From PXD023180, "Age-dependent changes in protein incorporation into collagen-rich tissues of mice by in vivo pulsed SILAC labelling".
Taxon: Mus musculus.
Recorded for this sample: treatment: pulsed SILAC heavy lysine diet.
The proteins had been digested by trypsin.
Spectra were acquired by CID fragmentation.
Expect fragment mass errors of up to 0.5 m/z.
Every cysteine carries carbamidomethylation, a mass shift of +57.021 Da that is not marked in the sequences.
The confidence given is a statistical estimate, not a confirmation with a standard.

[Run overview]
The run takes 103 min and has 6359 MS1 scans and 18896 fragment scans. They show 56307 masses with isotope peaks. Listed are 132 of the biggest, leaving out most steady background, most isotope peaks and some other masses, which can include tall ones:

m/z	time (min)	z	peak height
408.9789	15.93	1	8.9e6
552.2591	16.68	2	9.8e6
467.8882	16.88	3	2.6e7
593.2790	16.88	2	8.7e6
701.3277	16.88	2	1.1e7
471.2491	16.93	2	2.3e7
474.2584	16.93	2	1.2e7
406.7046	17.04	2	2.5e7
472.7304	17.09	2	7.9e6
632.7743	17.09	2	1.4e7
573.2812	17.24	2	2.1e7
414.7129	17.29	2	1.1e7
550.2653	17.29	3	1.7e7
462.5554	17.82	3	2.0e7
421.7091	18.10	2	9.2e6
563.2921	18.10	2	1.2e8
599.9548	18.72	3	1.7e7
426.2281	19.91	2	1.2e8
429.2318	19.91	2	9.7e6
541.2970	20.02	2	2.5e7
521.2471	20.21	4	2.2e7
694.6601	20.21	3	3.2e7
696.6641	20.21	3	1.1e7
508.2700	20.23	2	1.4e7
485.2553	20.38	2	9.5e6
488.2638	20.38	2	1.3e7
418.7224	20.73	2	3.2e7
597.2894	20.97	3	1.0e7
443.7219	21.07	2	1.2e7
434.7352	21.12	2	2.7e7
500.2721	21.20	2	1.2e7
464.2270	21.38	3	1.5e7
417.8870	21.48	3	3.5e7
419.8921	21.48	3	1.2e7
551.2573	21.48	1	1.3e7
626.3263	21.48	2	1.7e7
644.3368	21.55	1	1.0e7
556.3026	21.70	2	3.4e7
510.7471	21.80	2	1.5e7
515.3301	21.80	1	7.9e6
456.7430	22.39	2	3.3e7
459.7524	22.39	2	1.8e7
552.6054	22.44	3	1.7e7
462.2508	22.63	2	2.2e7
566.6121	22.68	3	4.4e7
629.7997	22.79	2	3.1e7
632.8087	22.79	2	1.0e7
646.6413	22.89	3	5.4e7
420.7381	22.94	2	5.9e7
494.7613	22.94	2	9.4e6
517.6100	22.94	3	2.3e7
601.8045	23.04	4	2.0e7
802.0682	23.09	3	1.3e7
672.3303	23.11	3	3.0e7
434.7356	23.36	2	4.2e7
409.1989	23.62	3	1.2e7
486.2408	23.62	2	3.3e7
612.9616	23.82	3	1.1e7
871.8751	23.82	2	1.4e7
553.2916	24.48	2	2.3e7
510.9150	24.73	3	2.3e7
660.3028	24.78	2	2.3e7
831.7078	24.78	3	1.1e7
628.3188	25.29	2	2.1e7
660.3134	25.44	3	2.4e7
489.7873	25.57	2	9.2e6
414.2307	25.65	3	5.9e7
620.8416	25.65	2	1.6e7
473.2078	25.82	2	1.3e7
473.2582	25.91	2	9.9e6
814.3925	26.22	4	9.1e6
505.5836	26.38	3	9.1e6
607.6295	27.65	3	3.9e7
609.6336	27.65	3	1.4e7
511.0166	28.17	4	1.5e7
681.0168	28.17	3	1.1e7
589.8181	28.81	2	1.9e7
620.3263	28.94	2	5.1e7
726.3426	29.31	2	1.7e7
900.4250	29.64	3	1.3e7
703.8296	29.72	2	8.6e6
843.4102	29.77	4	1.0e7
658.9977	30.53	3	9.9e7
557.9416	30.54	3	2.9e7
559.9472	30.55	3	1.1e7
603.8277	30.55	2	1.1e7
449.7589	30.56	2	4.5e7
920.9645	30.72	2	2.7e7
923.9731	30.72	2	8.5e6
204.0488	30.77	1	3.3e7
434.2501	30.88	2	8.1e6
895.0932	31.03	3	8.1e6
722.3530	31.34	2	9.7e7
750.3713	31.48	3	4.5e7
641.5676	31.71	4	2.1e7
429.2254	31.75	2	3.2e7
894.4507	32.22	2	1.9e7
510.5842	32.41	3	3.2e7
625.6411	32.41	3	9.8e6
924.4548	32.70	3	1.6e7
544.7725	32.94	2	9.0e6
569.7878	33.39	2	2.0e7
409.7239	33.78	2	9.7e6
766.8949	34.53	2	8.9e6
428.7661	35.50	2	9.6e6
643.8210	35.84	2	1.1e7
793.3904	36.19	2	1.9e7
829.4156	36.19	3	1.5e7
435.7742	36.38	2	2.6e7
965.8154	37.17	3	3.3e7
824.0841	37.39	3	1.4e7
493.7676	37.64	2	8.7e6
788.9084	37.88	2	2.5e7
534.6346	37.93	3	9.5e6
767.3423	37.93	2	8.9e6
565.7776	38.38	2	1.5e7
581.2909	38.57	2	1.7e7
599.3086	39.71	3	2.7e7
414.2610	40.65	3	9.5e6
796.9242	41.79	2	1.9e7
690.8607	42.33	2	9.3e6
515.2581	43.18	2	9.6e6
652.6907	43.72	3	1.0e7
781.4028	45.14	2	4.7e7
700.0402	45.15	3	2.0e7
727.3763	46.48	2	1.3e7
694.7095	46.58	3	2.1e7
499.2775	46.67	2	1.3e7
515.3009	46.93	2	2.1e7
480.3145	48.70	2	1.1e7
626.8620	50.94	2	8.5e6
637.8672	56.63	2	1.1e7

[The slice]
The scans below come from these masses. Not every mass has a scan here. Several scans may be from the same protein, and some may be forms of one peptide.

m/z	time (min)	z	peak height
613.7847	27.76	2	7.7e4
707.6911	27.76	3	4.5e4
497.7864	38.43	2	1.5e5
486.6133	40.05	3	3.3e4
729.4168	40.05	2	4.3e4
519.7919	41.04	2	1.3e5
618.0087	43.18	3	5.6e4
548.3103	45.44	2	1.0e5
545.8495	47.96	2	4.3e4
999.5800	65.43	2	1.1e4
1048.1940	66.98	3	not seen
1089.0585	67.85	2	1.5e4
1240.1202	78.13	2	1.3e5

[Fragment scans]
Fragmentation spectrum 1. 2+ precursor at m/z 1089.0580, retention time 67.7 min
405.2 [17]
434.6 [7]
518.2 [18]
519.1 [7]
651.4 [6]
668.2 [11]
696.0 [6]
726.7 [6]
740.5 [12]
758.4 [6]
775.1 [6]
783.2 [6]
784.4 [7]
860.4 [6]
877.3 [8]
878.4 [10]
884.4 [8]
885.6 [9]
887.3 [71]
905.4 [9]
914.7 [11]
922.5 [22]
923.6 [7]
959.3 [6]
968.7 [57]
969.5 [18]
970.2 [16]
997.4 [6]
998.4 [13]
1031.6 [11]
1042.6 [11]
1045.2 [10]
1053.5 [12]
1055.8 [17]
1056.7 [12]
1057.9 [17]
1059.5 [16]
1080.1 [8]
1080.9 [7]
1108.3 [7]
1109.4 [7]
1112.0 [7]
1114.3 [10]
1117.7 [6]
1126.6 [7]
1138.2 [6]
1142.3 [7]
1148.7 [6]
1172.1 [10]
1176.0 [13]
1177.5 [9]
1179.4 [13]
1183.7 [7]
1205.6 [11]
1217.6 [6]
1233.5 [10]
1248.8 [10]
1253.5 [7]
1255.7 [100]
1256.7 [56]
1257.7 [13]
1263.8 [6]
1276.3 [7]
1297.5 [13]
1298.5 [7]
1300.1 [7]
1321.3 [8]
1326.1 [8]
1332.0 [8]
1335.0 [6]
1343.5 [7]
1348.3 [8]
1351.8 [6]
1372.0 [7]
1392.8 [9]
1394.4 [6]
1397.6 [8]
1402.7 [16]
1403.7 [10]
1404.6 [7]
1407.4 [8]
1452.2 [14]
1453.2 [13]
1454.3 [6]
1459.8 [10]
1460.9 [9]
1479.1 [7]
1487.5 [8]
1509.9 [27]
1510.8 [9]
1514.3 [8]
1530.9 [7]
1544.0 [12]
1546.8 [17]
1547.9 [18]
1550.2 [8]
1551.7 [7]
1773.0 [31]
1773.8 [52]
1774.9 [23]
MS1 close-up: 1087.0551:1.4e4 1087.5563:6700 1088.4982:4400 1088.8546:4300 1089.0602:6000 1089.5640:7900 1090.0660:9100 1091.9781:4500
Explained peaks: 914.7 [y8] | 1255.7 [y11] | 1402.7 [y12] | 1459.8 [y13] | 1546.8 [y14] | 1773.0 [y16] | 887.3 [y16++] | 968.7 [y17++] | 405.2 [b3] | 922.5 [b8] | 758.4 [b7-NH3] | 905.4 [b8-NH3] | 1080.1 [p-H2O++] | 923.6 [b8 isotope] | 1256.7 [y11 isotope] | 1403.7 [y12 isotope] | 1460.9 [y13 isotope] | 1547.9 [y14 isotope]
Best candidate: QLYPESGFPEDFSILTTVK[+6.0201]
Estimated confidence: 0.85
Could also be: none
Protein: Collagen alpha-1(V) chain (Col5a1, O88207)

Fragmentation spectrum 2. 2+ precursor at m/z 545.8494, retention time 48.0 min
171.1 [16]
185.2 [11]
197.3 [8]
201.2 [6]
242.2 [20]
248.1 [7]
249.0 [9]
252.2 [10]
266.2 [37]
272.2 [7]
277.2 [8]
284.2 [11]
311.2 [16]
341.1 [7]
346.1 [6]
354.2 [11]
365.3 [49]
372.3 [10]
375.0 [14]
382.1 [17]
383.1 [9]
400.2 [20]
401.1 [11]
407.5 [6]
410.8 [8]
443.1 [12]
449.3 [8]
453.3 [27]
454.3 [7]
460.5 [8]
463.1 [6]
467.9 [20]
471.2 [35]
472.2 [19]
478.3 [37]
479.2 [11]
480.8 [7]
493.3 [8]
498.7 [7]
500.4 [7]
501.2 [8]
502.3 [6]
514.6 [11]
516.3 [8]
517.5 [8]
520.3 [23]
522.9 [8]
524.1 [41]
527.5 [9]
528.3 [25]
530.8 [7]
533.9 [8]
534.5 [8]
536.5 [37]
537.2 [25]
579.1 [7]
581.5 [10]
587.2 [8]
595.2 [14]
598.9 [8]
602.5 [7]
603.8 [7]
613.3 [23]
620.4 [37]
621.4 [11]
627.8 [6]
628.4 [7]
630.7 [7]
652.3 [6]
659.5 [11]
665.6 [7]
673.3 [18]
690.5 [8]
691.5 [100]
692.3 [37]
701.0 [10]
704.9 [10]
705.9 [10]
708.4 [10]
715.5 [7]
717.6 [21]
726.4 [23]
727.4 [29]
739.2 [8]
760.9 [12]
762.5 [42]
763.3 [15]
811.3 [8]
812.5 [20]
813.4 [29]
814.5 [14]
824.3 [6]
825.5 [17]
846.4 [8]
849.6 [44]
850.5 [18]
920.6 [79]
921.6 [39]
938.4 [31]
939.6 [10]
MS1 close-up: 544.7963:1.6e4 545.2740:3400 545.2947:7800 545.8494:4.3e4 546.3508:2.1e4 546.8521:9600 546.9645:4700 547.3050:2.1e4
Explained peaks: 266.2 [y2] | 365.3 [y3] | 478.3 [y4] | 620.4 [y6] | 691.5 [y7] | 762.5 [y8] | 849.6 [y9] | 920.6 [y10] | 171.1 [b2] | 242.2 [b3] | 400.2 [b5] | 471.2 [b6] | 613.3 [b8] | 726.4 [b9] | 825.5 [b10] | 938.4 [b11] | 311.2 [b4-H2O] | 453.3 [b6-H2O] | 708.4 [b9-H2O] | 372.3 [a5] | 536.5 [p-H2O++] | 454.3 [b6-H2O isotope] | 479.2 [y4 isotope] | 621.4 [y6 isotope] | 692.3 [y7 isotope] | 763.3 [y8 isotope] | 850.5 [y9 isotope] | 921.6 [y10 isotope] | 939.6 [b11 isotope]
Best candidate: AVASAAAALVLK[+6.0201]
Estimated confidence: 0.99
Could also be: none
Protein: Talin-1 (Tln1, P26039)

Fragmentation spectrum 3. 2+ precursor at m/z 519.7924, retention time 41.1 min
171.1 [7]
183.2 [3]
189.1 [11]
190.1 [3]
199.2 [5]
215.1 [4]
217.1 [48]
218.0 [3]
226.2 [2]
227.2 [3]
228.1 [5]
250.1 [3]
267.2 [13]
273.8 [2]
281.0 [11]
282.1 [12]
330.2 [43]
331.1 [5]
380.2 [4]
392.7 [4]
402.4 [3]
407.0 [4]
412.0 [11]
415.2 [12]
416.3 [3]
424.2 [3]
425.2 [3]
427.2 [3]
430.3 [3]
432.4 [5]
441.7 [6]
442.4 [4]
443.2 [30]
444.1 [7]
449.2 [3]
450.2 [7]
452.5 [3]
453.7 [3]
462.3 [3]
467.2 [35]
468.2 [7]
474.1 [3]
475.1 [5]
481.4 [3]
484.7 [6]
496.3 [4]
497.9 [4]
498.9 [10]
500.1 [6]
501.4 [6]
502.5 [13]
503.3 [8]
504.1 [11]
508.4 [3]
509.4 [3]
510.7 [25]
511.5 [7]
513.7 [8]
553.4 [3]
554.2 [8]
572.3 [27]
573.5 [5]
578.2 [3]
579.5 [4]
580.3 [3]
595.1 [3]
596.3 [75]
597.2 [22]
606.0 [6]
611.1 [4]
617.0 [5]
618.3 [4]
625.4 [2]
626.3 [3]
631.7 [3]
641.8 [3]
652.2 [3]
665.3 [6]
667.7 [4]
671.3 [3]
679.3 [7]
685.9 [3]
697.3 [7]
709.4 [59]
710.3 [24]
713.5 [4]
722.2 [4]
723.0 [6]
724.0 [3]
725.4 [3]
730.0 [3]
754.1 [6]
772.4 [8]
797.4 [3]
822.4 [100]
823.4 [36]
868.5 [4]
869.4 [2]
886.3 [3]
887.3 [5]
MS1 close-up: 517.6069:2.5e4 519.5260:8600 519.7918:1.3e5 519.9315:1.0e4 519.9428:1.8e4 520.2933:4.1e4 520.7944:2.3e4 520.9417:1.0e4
Explained peaks: 267.2 [y2] | 380.2 [y3] | 467.2 [y4] | 596.3 [y5] | 709.4 [y6] | 822.4 [y7] | 412.0 [y7++] | 217.1 [b2] | 330.2 [b3] | 443.2 [b4] | 572.3 [b5] | 772.4 [b7] | 250.1 [y2-NH3] | 450.2 [y4-NH3] | 425.2 [b4-H2O] | 554.2 [b5-H2O] | 868.5 [b8-H2O] | 189.1 [a2] | 415.2 [a4] | 510.7 [p-H2O++] | 444.1 [b4 isotope] | 468.2 [y4 isotope] | 597.2 [y5 isotope] | 710.3 [y6 isotope] | 823.4 [y7 isotope]
Best candidate: SELLESLNK[+6.0201]
Estimated confidence: 0.99
Could also be: none
Protein: Pregnancy zone protein (Pzp, Q61838)

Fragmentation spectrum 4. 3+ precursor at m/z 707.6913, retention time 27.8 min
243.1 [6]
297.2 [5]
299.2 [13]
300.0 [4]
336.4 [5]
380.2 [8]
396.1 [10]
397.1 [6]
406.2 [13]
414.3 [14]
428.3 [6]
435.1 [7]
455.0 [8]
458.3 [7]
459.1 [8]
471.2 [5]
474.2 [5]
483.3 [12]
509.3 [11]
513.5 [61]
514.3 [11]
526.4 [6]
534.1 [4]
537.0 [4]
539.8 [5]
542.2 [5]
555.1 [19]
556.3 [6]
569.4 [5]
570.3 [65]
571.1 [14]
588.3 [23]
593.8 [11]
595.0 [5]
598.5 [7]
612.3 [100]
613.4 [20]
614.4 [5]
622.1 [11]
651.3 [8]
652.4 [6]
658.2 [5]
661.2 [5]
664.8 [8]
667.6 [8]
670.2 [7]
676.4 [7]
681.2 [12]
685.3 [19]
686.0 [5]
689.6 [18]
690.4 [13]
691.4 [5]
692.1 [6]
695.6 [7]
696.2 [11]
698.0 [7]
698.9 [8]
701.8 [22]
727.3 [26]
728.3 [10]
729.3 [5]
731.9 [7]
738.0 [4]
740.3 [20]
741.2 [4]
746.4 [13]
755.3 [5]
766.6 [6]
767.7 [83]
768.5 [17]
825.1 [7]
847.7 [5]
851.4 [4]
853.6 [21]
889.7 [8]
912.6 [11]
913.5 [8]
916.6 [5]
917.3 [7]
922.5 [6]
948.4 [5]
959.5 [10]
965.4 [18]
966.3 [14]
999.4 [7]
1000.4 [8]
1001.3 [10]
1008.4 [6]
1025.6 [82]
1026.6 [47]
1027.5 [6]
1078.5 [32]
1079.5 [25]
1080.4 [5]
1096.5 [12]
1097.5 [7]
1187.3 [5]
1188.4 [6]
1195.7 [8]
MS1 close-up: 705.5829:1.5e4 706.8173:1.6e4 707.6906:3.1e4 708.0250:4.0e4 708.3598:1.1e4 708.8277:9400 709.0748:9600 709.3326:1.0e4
Explained peaks: 458.3 [y4] | 612.3 [y6] | 727.3 [y7] | 912.6 [y9] | 1025.6 [y10] | 513.5 [y10++] | 1195.7 [y12] | 598.5 [y12++] | 767.7 [y16++] | 825.1 [y17++] | 853.6 [y18++] | 588.3 [b6] | 1096.5 [b12] | 698.0 [b15++] | 740.3 [b8-H2O] | 483.3 [b11-H2O++] | 1078.5 [b12-H2O] | 746.4 [b16-H2O++] | 570.3 [y11++ or b6-H2O] | 613.4 [y6 isotope] | 728.3 [y7 isotope] | 741.2 [b8-H2O isotope] | 913.5 [y9 isotope] | 1026.6 [y10 isotope] | 1079.5 [b12-H2O isotope] | 1097.5 [b12 isotope]
Best candidate: EGTKGDP[+15.9949]GPAGLP[+15.9949]GKDGPP[+15.9949]GLR
Estimated confidence: 0.45
Could also be: EGTKGDPGP[+15.9949]AGLP[+15.9949]GKDGPP[+15.9949]GLR (0.20)
These differ only in where the modification sits.
Protein: Collagen alpha-1(V) chain (Col5a1, O88207), if the peptide is right

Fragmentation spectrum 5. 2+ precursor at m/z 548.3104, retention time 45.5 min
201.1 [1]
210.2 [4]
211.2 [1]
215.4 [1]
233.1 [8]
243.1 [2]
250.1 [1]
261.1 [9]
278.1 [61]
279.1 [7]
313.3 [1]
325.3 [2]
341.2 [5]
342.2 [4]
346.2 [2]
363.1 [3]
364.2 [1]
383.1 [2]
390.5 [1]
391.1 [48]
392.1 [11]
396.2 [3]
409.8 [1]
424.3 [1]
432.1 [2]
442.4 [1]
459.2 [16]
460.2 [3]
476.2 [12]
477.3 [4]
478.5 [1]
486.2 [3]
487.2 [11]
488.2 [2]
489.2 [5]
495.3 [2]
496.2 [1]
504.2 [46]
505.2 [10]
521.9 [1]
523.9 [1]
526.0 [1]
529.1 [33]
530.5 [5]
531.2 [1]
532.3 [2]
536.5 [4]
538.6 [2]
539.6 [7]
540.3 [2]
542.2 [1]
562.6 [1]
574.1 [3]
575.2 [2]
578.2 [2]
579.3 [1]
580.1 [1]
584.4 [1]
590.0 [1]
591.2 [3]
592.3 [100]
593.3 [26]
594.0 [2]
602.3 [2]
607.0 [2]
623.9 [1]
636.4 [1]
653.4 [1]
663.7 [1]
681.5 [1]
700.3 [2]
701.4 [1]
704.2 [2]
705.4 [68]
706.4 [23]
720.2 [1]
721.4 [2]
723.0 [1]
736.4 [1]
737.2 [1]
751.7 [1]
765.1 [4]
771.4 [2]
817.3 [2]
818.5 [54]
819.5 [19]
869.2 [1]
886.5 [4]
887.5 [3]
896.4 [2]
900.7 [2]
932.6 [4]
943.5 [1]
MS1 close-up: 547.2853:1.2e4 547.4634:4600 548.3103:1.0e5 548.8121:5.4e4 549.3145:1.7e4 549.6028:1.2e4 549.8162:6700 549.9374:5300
Explained peaks: 210.2 [y2] | 396.2 [y4] | 592.3 [y6] | 705.4 [y7] | 818.5 [y8] | 932.6 [y9] | 278.1 [b2] | 391.1 [b3] | 504.2 [b4] | 700.3 [b6] | 771.4 [b7] | 886.5 [b8] | 261.1 [b2-NH3] | 486.2 [b4-H2O] | 487.2 [b4-NH3] | 363.1 [a3] | 476.2 [a4] | 392.1 [b3 isotope] | 488.2 [b4-NH3 isotope] | 505.2 [b4 isotope] | 593.3 [y6 isotope] | 701.4 [b6 isotope] | 706.4 [y7 isotope] | 819.5 [y8 isotope] | 887.5 [b8 isotope]
Best candidate: YNILPVADGK[+6.0201]
Estimated confidence: 0.99
Could also be: none
Protein: Pregnancy zone protein (Pzp, Q61838)

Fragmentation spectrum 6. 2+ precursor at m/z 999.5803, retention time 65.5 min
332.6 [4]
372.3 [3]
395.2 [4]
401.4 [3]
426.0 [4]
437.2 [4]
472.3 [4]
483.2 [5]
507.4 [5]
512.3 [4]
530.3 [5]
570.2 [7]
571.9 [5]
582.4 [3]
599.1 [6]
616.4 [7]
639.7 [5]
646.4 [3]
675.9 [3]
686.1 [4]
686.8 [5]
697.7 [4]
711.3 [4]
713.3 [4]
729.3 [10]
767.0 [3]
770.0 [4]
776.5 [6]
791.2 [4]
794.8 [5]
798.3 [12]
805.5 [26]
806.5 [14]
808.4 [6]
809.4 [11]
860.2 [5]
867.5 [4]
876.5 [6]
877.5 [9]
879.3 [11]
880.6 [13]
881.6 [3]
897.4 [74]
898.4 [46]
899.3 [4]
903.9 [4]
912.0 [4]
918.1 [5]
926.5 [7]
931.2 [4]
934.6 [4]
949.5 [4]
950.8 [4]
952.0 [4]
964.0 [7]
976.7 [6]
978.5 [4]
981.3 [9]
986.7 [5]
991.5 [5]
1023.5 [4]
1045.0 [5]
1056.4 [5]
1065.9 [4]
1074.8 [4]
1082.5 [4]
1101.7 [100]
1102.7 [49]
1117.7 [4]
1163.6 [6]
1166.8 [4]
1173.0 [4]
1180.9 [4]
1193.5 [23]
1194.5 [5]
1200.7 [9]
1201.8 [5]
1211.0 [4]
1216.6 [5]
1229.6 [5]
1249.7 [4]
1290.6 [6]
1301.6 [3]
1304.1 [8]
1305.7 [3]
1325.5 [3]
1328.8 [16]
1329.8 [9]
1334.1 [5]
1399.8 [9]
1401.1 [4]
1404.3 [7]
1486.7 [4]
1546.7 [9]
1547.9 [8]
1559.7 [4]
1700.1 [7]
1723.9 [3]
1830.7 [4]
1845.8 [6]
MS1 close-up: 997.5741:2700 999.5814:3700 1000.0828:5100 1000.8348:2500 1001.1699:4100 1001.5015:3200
Explained peaks: 512.3 [y4] | 805.5 [y7] | 876.5 [y8] | 1101.7 [y10] | 1200.7 [y11] | 1328.8 [y12] | 1399.8 [y13] | 1546.7 [y14] | 798.3 [b8] | 897.4 [b9] | 1193.5 [b12] | 1290.6 [b13] | 1486.7 [b15] | 879.3 [b9-H2O] | 880.6 [b9-NH3] | 806.5 [y7 isotope] | 881.6 [b9-NH3 isotope] | 898.4 [b9 isotope] | 1102.7 [y10 isotope] | 1194.5 [b12 isotope] | 1201.8 [y11 isotope] | 1329.8 [y12 isotope] | 1547.9 [y14 isotope]
Best candidate: APPSVFAQVPQAPPVLVFK[+6.0201]
Estimated confidence: 0.99
Could also be: none
Protein: Aspartate aminotransferase, cytoplasmic (Got1, P05201)

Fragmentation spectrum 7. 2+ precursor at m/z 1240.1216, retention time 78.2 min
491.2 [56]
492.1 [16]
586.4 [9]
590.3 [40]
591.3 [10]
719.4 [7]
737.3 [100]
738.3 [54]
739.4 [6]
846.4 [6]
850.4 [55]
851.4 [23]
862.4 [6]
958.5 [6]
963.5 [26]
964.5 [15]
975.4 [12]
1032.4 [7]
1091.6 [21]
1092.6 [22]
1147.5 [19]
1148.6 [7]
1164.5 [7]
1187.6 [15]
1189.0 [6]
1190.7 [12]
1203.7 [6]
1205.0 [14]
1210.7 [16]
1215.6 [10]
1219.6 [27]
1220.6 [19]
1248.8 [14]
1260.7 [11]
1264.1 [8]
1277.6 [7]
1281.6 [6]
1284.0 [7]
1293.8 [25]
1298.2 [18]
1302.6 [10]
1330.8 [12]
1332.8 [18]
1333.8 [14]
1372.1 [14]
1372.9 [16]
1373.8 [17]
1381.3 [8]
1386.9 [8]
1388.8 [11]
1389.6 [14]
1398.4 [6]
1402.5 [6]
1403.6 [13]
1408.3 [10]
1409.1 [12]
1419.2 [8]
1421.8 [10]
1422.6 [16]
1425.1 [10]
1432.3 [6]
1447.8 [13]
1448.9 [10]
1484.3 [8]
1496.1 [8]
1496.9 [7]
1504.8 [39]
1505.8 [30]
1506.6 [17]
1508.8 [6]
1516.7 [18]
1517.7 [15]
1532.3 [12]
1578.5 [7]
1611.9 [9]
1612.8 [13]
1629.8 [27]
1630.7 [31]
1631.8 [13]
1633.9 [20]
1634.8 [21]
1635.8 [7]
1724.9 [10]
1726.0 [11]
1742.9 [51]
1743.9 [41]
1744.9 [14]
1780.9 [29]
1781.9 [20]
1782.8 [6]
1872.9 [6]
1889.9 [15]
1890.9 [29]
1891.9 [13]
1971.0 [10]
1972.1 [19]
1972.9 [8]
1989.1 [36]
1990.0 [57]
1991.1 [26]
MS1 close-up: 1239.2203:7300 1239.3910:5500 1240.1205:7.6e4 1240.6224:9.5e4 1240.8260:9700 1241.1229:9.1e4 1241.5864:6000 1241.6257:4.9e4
Explained peaks: 491.2 [y4] | 590.3 [y5] | 737.3 [y6] | 850.4 [y7] | 963.5 [y8] | 1091.6 [y9] | 1219.6 [y10] | 1332.8 [y11] | 1447.8 [y12] | 1504.8 [y13] | 1633.9 [y14] | 1780.9 [y15] | 846.4 [b7] | 975.4 [b8] | 1032.4 [b9] | 1147.5 [b10] | 1260.7 [b11] | 1388.8 [b12] | 1516.7 [b13] | 1629.8 [b14] | 1742.9 [b15] | 1889.9 [b16] | 1989.1 [b17] | 719.4 [y6-H2O] | 958.5 [b8-NH3] | 1611.9 [b14-H2O] | 1612.8 [b14-NH3] | 1724.9 [b15-H2O] | 1872.9 [b16-NH3] | 1971.0 [b17-H2O] | 1972.1 [b17-NH3] | 492.1 [y4 isotope] | 591.3 [y5 isotope] | 738.3 [y6 isotope] | 851.4 [y7 isotope] | 964.5 [y8 isotope] | 1148.6 [b10 isotope] | 1220.6 [y10 isotope] | 1333.8 [y11 isotope] | 1448.9 [y12 isotope] | 1505.8 [y13 isotope] | 1517.7 [b13 isotope] | 1630.7 [b14 isotope] | 1634.8 [y14 isotope] | 1743.9 [b15 isotope] | 1781.9 [y15 isotope] | 1972.9 [b17-NH3 isotope]
Best candidate: ILDDEIFEGDIQQLLFVSDNR
Estimated confidence: 0.99
Could also be: none
Protein: Collagen alpha-1(V) chain (Col5a1, O88207)

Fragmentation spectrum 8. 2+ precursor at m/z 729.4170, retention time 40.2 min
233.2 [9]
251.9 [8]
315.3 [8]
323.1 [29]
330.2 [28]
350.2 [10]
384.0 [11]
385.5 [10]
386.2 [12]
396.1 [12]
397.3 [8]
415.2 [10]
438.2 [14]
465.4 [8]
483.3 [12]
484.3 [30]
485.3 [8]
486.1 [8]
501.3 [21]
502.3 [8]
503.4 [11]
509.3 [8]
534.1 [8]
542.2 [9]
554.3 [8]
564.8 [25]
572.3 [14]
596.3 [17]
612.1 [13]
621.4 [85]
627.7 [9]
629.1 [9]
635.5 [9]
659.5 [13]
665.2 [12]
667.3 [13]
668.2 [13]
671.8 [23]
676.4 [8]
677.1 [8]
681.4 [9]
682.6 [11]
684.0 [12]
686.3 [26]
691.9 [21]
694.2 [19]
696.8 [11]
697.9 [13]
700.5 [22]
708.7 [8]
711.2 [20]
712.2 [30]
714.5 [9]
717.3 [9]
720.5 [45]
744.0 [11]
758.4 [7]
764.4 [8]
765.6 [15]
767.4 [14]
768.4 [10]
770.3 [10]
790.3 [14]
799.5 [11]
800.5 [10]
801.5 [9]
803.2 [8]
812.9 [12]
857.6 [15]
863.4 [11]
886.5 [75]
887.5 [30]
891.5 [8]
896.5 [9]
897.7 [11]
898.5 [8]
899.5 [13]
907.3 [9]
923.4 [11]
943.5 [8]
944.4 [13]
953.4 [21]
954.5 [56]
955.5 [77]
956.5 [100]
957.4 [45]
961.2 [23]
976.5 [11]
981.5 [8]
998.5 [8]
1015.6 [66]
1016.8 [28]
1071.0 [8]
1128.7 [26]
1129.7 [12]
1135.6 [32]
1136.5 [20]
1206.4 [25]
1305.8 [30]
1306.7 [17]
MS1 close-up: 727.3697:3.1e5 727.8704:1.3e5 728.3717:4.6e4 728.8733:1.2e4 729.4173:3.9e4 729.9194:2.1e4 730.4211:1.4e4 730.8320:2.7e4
Against scan 3, this peptide measures about 419.25 Da heavier. Shared peaks include that scan's b3 and b5. Shifted by that mass: scan 3's y2 to 686.3 (y6 here), y3 to 799.5 (y7 here), y4 to 886.5 (y8 here), y5 to 1015.6 (y9 here), y6 to 1128.7 (y10 here).
Explained peaks: 323.1 [y3] | 438.2 [y4] | 686.3 [y6] | 799.5 [y7] | 886.5 [y8] | 1015.6 [y9] | 1128.7 [y10] | 564.8 [y10++] | 621.4 [y11++] | 330.2 [b3] | 572.3 [b5] | 1135.6 [b10] | 998.5 [y9-NH3] | 554.3 [b5-H2O] | 415.2 [a4] | 720.5 [p-H2O++] | 887.5 [y8 isotope] | 1016.8 [y9 isotope] | 1129.7 [y10 isotope] | 1136.5 [b10 isotope]
Best candidate: SELLESLNK[+6.0201]DAVK[+6.0201]
Estimated confidence: 0.99
Could also be: none
Protein: Pregnancy zone protein (Pzp, Q61838)

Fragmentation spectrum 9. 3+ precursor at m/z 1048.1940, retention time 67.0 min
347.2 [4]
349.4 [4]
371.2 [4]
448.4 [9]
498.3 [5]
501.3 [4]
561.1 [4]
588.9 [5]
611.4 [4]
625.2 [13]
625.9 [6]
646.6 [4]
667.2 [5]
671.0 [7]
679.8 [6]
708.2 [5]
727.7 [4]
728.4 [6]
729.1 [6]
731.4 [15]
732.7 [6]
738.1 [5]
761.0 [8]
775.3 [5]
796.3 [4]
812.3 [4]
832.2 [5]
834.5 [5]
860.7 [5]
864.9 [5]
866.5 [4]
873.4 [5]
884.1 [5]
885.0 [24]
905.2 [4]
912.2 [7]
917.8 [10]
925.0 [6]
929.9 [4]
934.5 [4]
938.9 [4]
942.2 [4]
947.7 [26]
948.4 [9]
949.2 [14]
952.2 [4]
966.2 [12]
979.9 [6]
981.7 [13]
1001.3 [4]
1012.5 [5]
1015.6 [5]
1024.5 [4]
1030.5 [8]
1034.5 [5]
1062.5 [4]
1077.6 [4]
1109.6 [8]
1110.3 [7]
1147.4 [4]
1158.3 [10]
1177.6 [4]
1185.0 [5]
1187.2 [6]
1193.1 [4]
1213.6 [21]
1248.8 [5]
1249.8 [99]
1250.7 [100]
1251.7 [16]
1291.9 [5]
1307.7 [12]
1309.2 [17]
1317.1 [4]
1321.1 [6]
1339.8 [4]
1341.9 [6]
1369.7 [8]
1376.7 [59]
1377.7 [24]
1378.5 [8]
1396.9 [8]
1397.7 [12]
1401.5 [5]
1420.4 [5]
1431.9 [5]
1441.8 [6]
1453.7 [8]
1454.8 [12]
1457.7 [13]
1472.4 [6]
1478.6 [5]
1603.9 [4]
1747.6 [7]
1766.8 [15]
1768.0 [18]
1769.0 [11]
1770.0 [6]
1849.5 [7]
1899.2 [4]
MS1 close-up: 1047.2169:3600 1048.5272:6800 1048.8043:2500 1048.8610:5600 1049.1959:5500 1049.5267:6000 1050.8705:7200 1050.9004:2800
Explained peaks: 347.2 [y3] | 448.4 [y4] | 1249.8 [y11] | 1396.9 [y12] | 1453.7 [y13] | 1766.8 [y16] | 884.1 [y16++] | 1213.6 [b11] | 1376.7 [b12] | 947.7 [b17++] | 1291.9 [b23++] | 498.3 [b5-NH3] | 1377.7 [b12 isotope] | 1768.0 [y16 isotope]
Best candidate: DAQLSMPTKQLYPESGFPEDFSILTTVK
Estimated confidence: 0.90
Could also be: none
Protein: Collagen alpha-1(V) chain (Col5a1, O88207)

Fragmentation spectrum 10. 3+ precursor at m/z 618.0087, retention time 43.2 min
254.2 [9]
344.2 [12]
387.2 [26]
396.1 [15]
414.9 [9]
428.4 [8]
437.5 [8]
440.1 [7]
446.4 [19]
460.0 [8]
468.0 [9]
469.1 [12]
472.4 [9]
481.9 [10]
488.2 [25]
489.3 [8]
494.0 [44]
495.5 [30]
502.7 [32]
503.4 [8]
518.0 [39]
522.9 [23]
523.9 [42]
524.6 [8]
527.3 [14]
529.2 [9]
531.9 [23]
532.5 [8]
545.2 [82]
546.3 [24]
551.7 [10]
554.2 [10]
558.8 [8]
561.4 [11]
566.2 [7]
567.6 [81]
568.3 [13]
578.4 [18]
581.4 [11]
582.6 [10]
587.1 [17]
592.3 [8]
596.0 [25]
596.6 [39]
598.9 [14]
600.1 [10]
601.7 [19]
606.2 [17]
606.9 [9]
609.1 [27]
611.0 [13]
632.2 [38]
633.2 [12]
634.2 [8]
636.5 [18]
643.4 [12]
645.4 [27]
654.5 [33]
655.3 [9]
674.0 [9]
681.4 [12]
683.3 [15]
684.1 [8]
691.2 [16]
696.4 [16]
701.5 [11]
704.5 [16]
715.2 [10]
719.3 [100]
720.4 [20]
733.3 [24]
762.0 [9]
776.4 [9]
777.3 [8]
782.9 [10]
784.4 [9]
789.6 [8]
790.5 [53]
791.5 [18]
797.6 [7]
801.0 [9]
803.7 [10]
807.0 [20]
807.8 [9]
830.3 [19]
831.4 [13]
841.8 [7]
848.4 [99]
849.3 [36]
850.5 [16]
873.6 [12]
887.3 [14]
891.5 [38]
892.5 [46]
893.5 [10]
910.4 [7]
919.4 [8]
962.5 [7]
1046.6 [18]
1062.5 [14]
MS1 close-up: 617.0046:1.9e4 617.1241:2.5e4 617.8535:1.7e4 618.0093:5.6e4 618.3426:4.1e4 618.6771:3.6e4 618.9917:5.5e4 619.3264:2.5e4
Explained peaks: 387.2 [y3] | 488.2 [y4] | 545.2 [y5] | 632.2 [y6] | 719.3 [y7] | 848.4 [y8] | 1062.5 [y10] | 531.9 [y10++] | 581.4 [y11++] | 790.5 [b7] | 891.5 [b8] | 446.4 [b8++] | 502.7 [b9++] | 567.6 [b10++] | 611.0 [b11++] | 654.5 [b12++] | 807.0 [b15++] | 527.3 [y5-H2O] | 494.0 [b9-H2O++] | 489.3 [y4 isotope] | 546.3 [y5 isotope] | 633.2 [y6 isotope] | 720.4 [y7 isotope] | 791.5 [b7 isotope] | 849.3 [y8 isotope]
Best candidate: SQK[+6.0201]EVLVTIESSGTFSK[+6.0201]
Estimated confidence: 0.99
Could also be: none
Protein: Pregnancy zone protein (Pzp, Q61838)

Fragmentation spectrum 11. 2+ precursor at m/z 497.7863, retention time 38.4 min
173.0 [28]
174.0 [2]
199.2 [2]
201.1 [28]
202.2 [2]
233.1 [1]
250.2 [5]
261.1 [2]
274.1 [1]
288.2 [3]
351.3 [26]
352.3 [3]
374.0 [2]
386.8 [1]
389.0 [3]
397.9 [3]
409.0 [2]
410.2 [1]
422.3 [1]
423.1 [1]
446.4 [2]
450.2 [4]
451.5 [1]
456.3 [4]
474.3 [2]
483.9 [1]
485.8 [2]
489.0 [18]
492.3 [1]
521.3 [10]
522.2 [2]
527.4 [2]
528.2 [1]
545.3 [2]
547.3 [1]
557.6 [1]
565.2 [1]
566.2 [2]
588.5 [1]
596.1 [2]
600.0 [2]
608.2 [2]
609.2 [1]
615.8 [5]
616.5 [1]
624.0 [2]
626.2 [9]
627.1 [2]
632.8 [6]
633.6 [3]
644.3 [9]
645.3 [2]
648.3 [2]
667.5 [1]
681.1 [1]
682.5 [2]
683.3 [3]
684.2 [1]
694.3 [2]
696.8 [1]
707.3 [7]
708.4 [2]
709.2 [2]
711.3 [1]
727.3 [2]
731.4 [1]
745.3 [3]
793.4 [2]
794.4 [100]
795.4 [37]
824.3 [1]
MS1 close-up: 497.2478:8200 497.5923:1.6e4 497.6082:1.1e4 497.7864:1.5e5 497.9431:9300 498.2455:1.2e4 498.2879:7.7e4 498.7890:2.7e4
Explained peaks: 250.2 [y2] | 351.3 [y3] | 521.3 [y5] | 707.3 [y6] | 794.4 [y7] | 201.1 [b2] | 288.2 [b3] | 474.3 [b4] | 644.3 [b6] | 745.3 [b7] | 456.3 [b4-H2O] | 527.4 [b5-H2O] | 626.2 [b6-H2O] | 727.3 [b7-H2O] | 173.0 [a2] | 489.0 [p-H2O++] | 352.3 [y3 isotope] | 522.2 [y5 isotope] | 627.1 [b6-H2O isotope] | 645.3 [b6 isotope] | 708.4 [y6 isotope] | 795.4 [y7 isotope]
Best candidate: TVSWAVTPK[+6.0201]
Estimated confidence: 0.99
Could also be: none
Protein: Pregnancy zone protein (Pzp, Q61838)

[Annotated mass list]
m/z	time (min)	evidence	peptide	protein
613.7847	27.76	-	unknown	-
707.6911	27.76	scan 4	EGTKGDP[+15.9949]GPAGLP[+15.9949]GKDGPP[+15.9949]GLR (only a guess)	Col5a1, if the peptide is right
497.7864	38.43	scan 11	TVSWAVTPK[+6.0201]	Pzp
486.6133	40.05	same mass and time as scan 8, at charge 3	SELLESLNK[+6.0201]DAVK[+6.0201]	Pzp
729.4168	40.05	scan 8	SELLESLNK[+6.0201]DAVK[+6.0201]	Pzp
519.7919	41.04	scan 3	SELLESLNK[+6.0201]	Pzp
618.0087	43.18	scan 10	SQK[+6.0201]EVLVTIESSGTFSK[+6.0201]	Pzp
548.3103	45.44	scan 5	YNILPVADGK[+6.0201]	Pzp
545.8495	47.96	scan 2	AVASAAAALVLK[+6.0201]	Tln1
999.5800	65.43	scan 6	APPSVFAQVPQAPPVLVFK[+6.0201]	Got1
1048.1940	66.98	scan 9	DAQLSMPTKQLYPESGFPEDFSILTTVK	Col5a1
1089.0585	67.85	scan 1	QLYPESGFPEDFSILTTVK[+6.0201]	Col5a1
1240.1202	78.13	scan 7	ILDDEIFEGDIQQLLFVSDNR	Col5a1

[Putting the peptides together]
- Scans 1, 7 and 9: 3 peptides of Collagen alpha-1(V) chain (Col5a1, O88207). These scans cover residues 80-107 and 211-231 of its 1838 residues. Scan 4 may belong here too.
- Scans 3, 5, 8, 10 and 11: 5 peptides of Pregnancy zone protein (Pzp, Q61838). These scans cover residues 867-875, 1176-1188, 1290-1306 and 1348-1357 of its 1495 residues.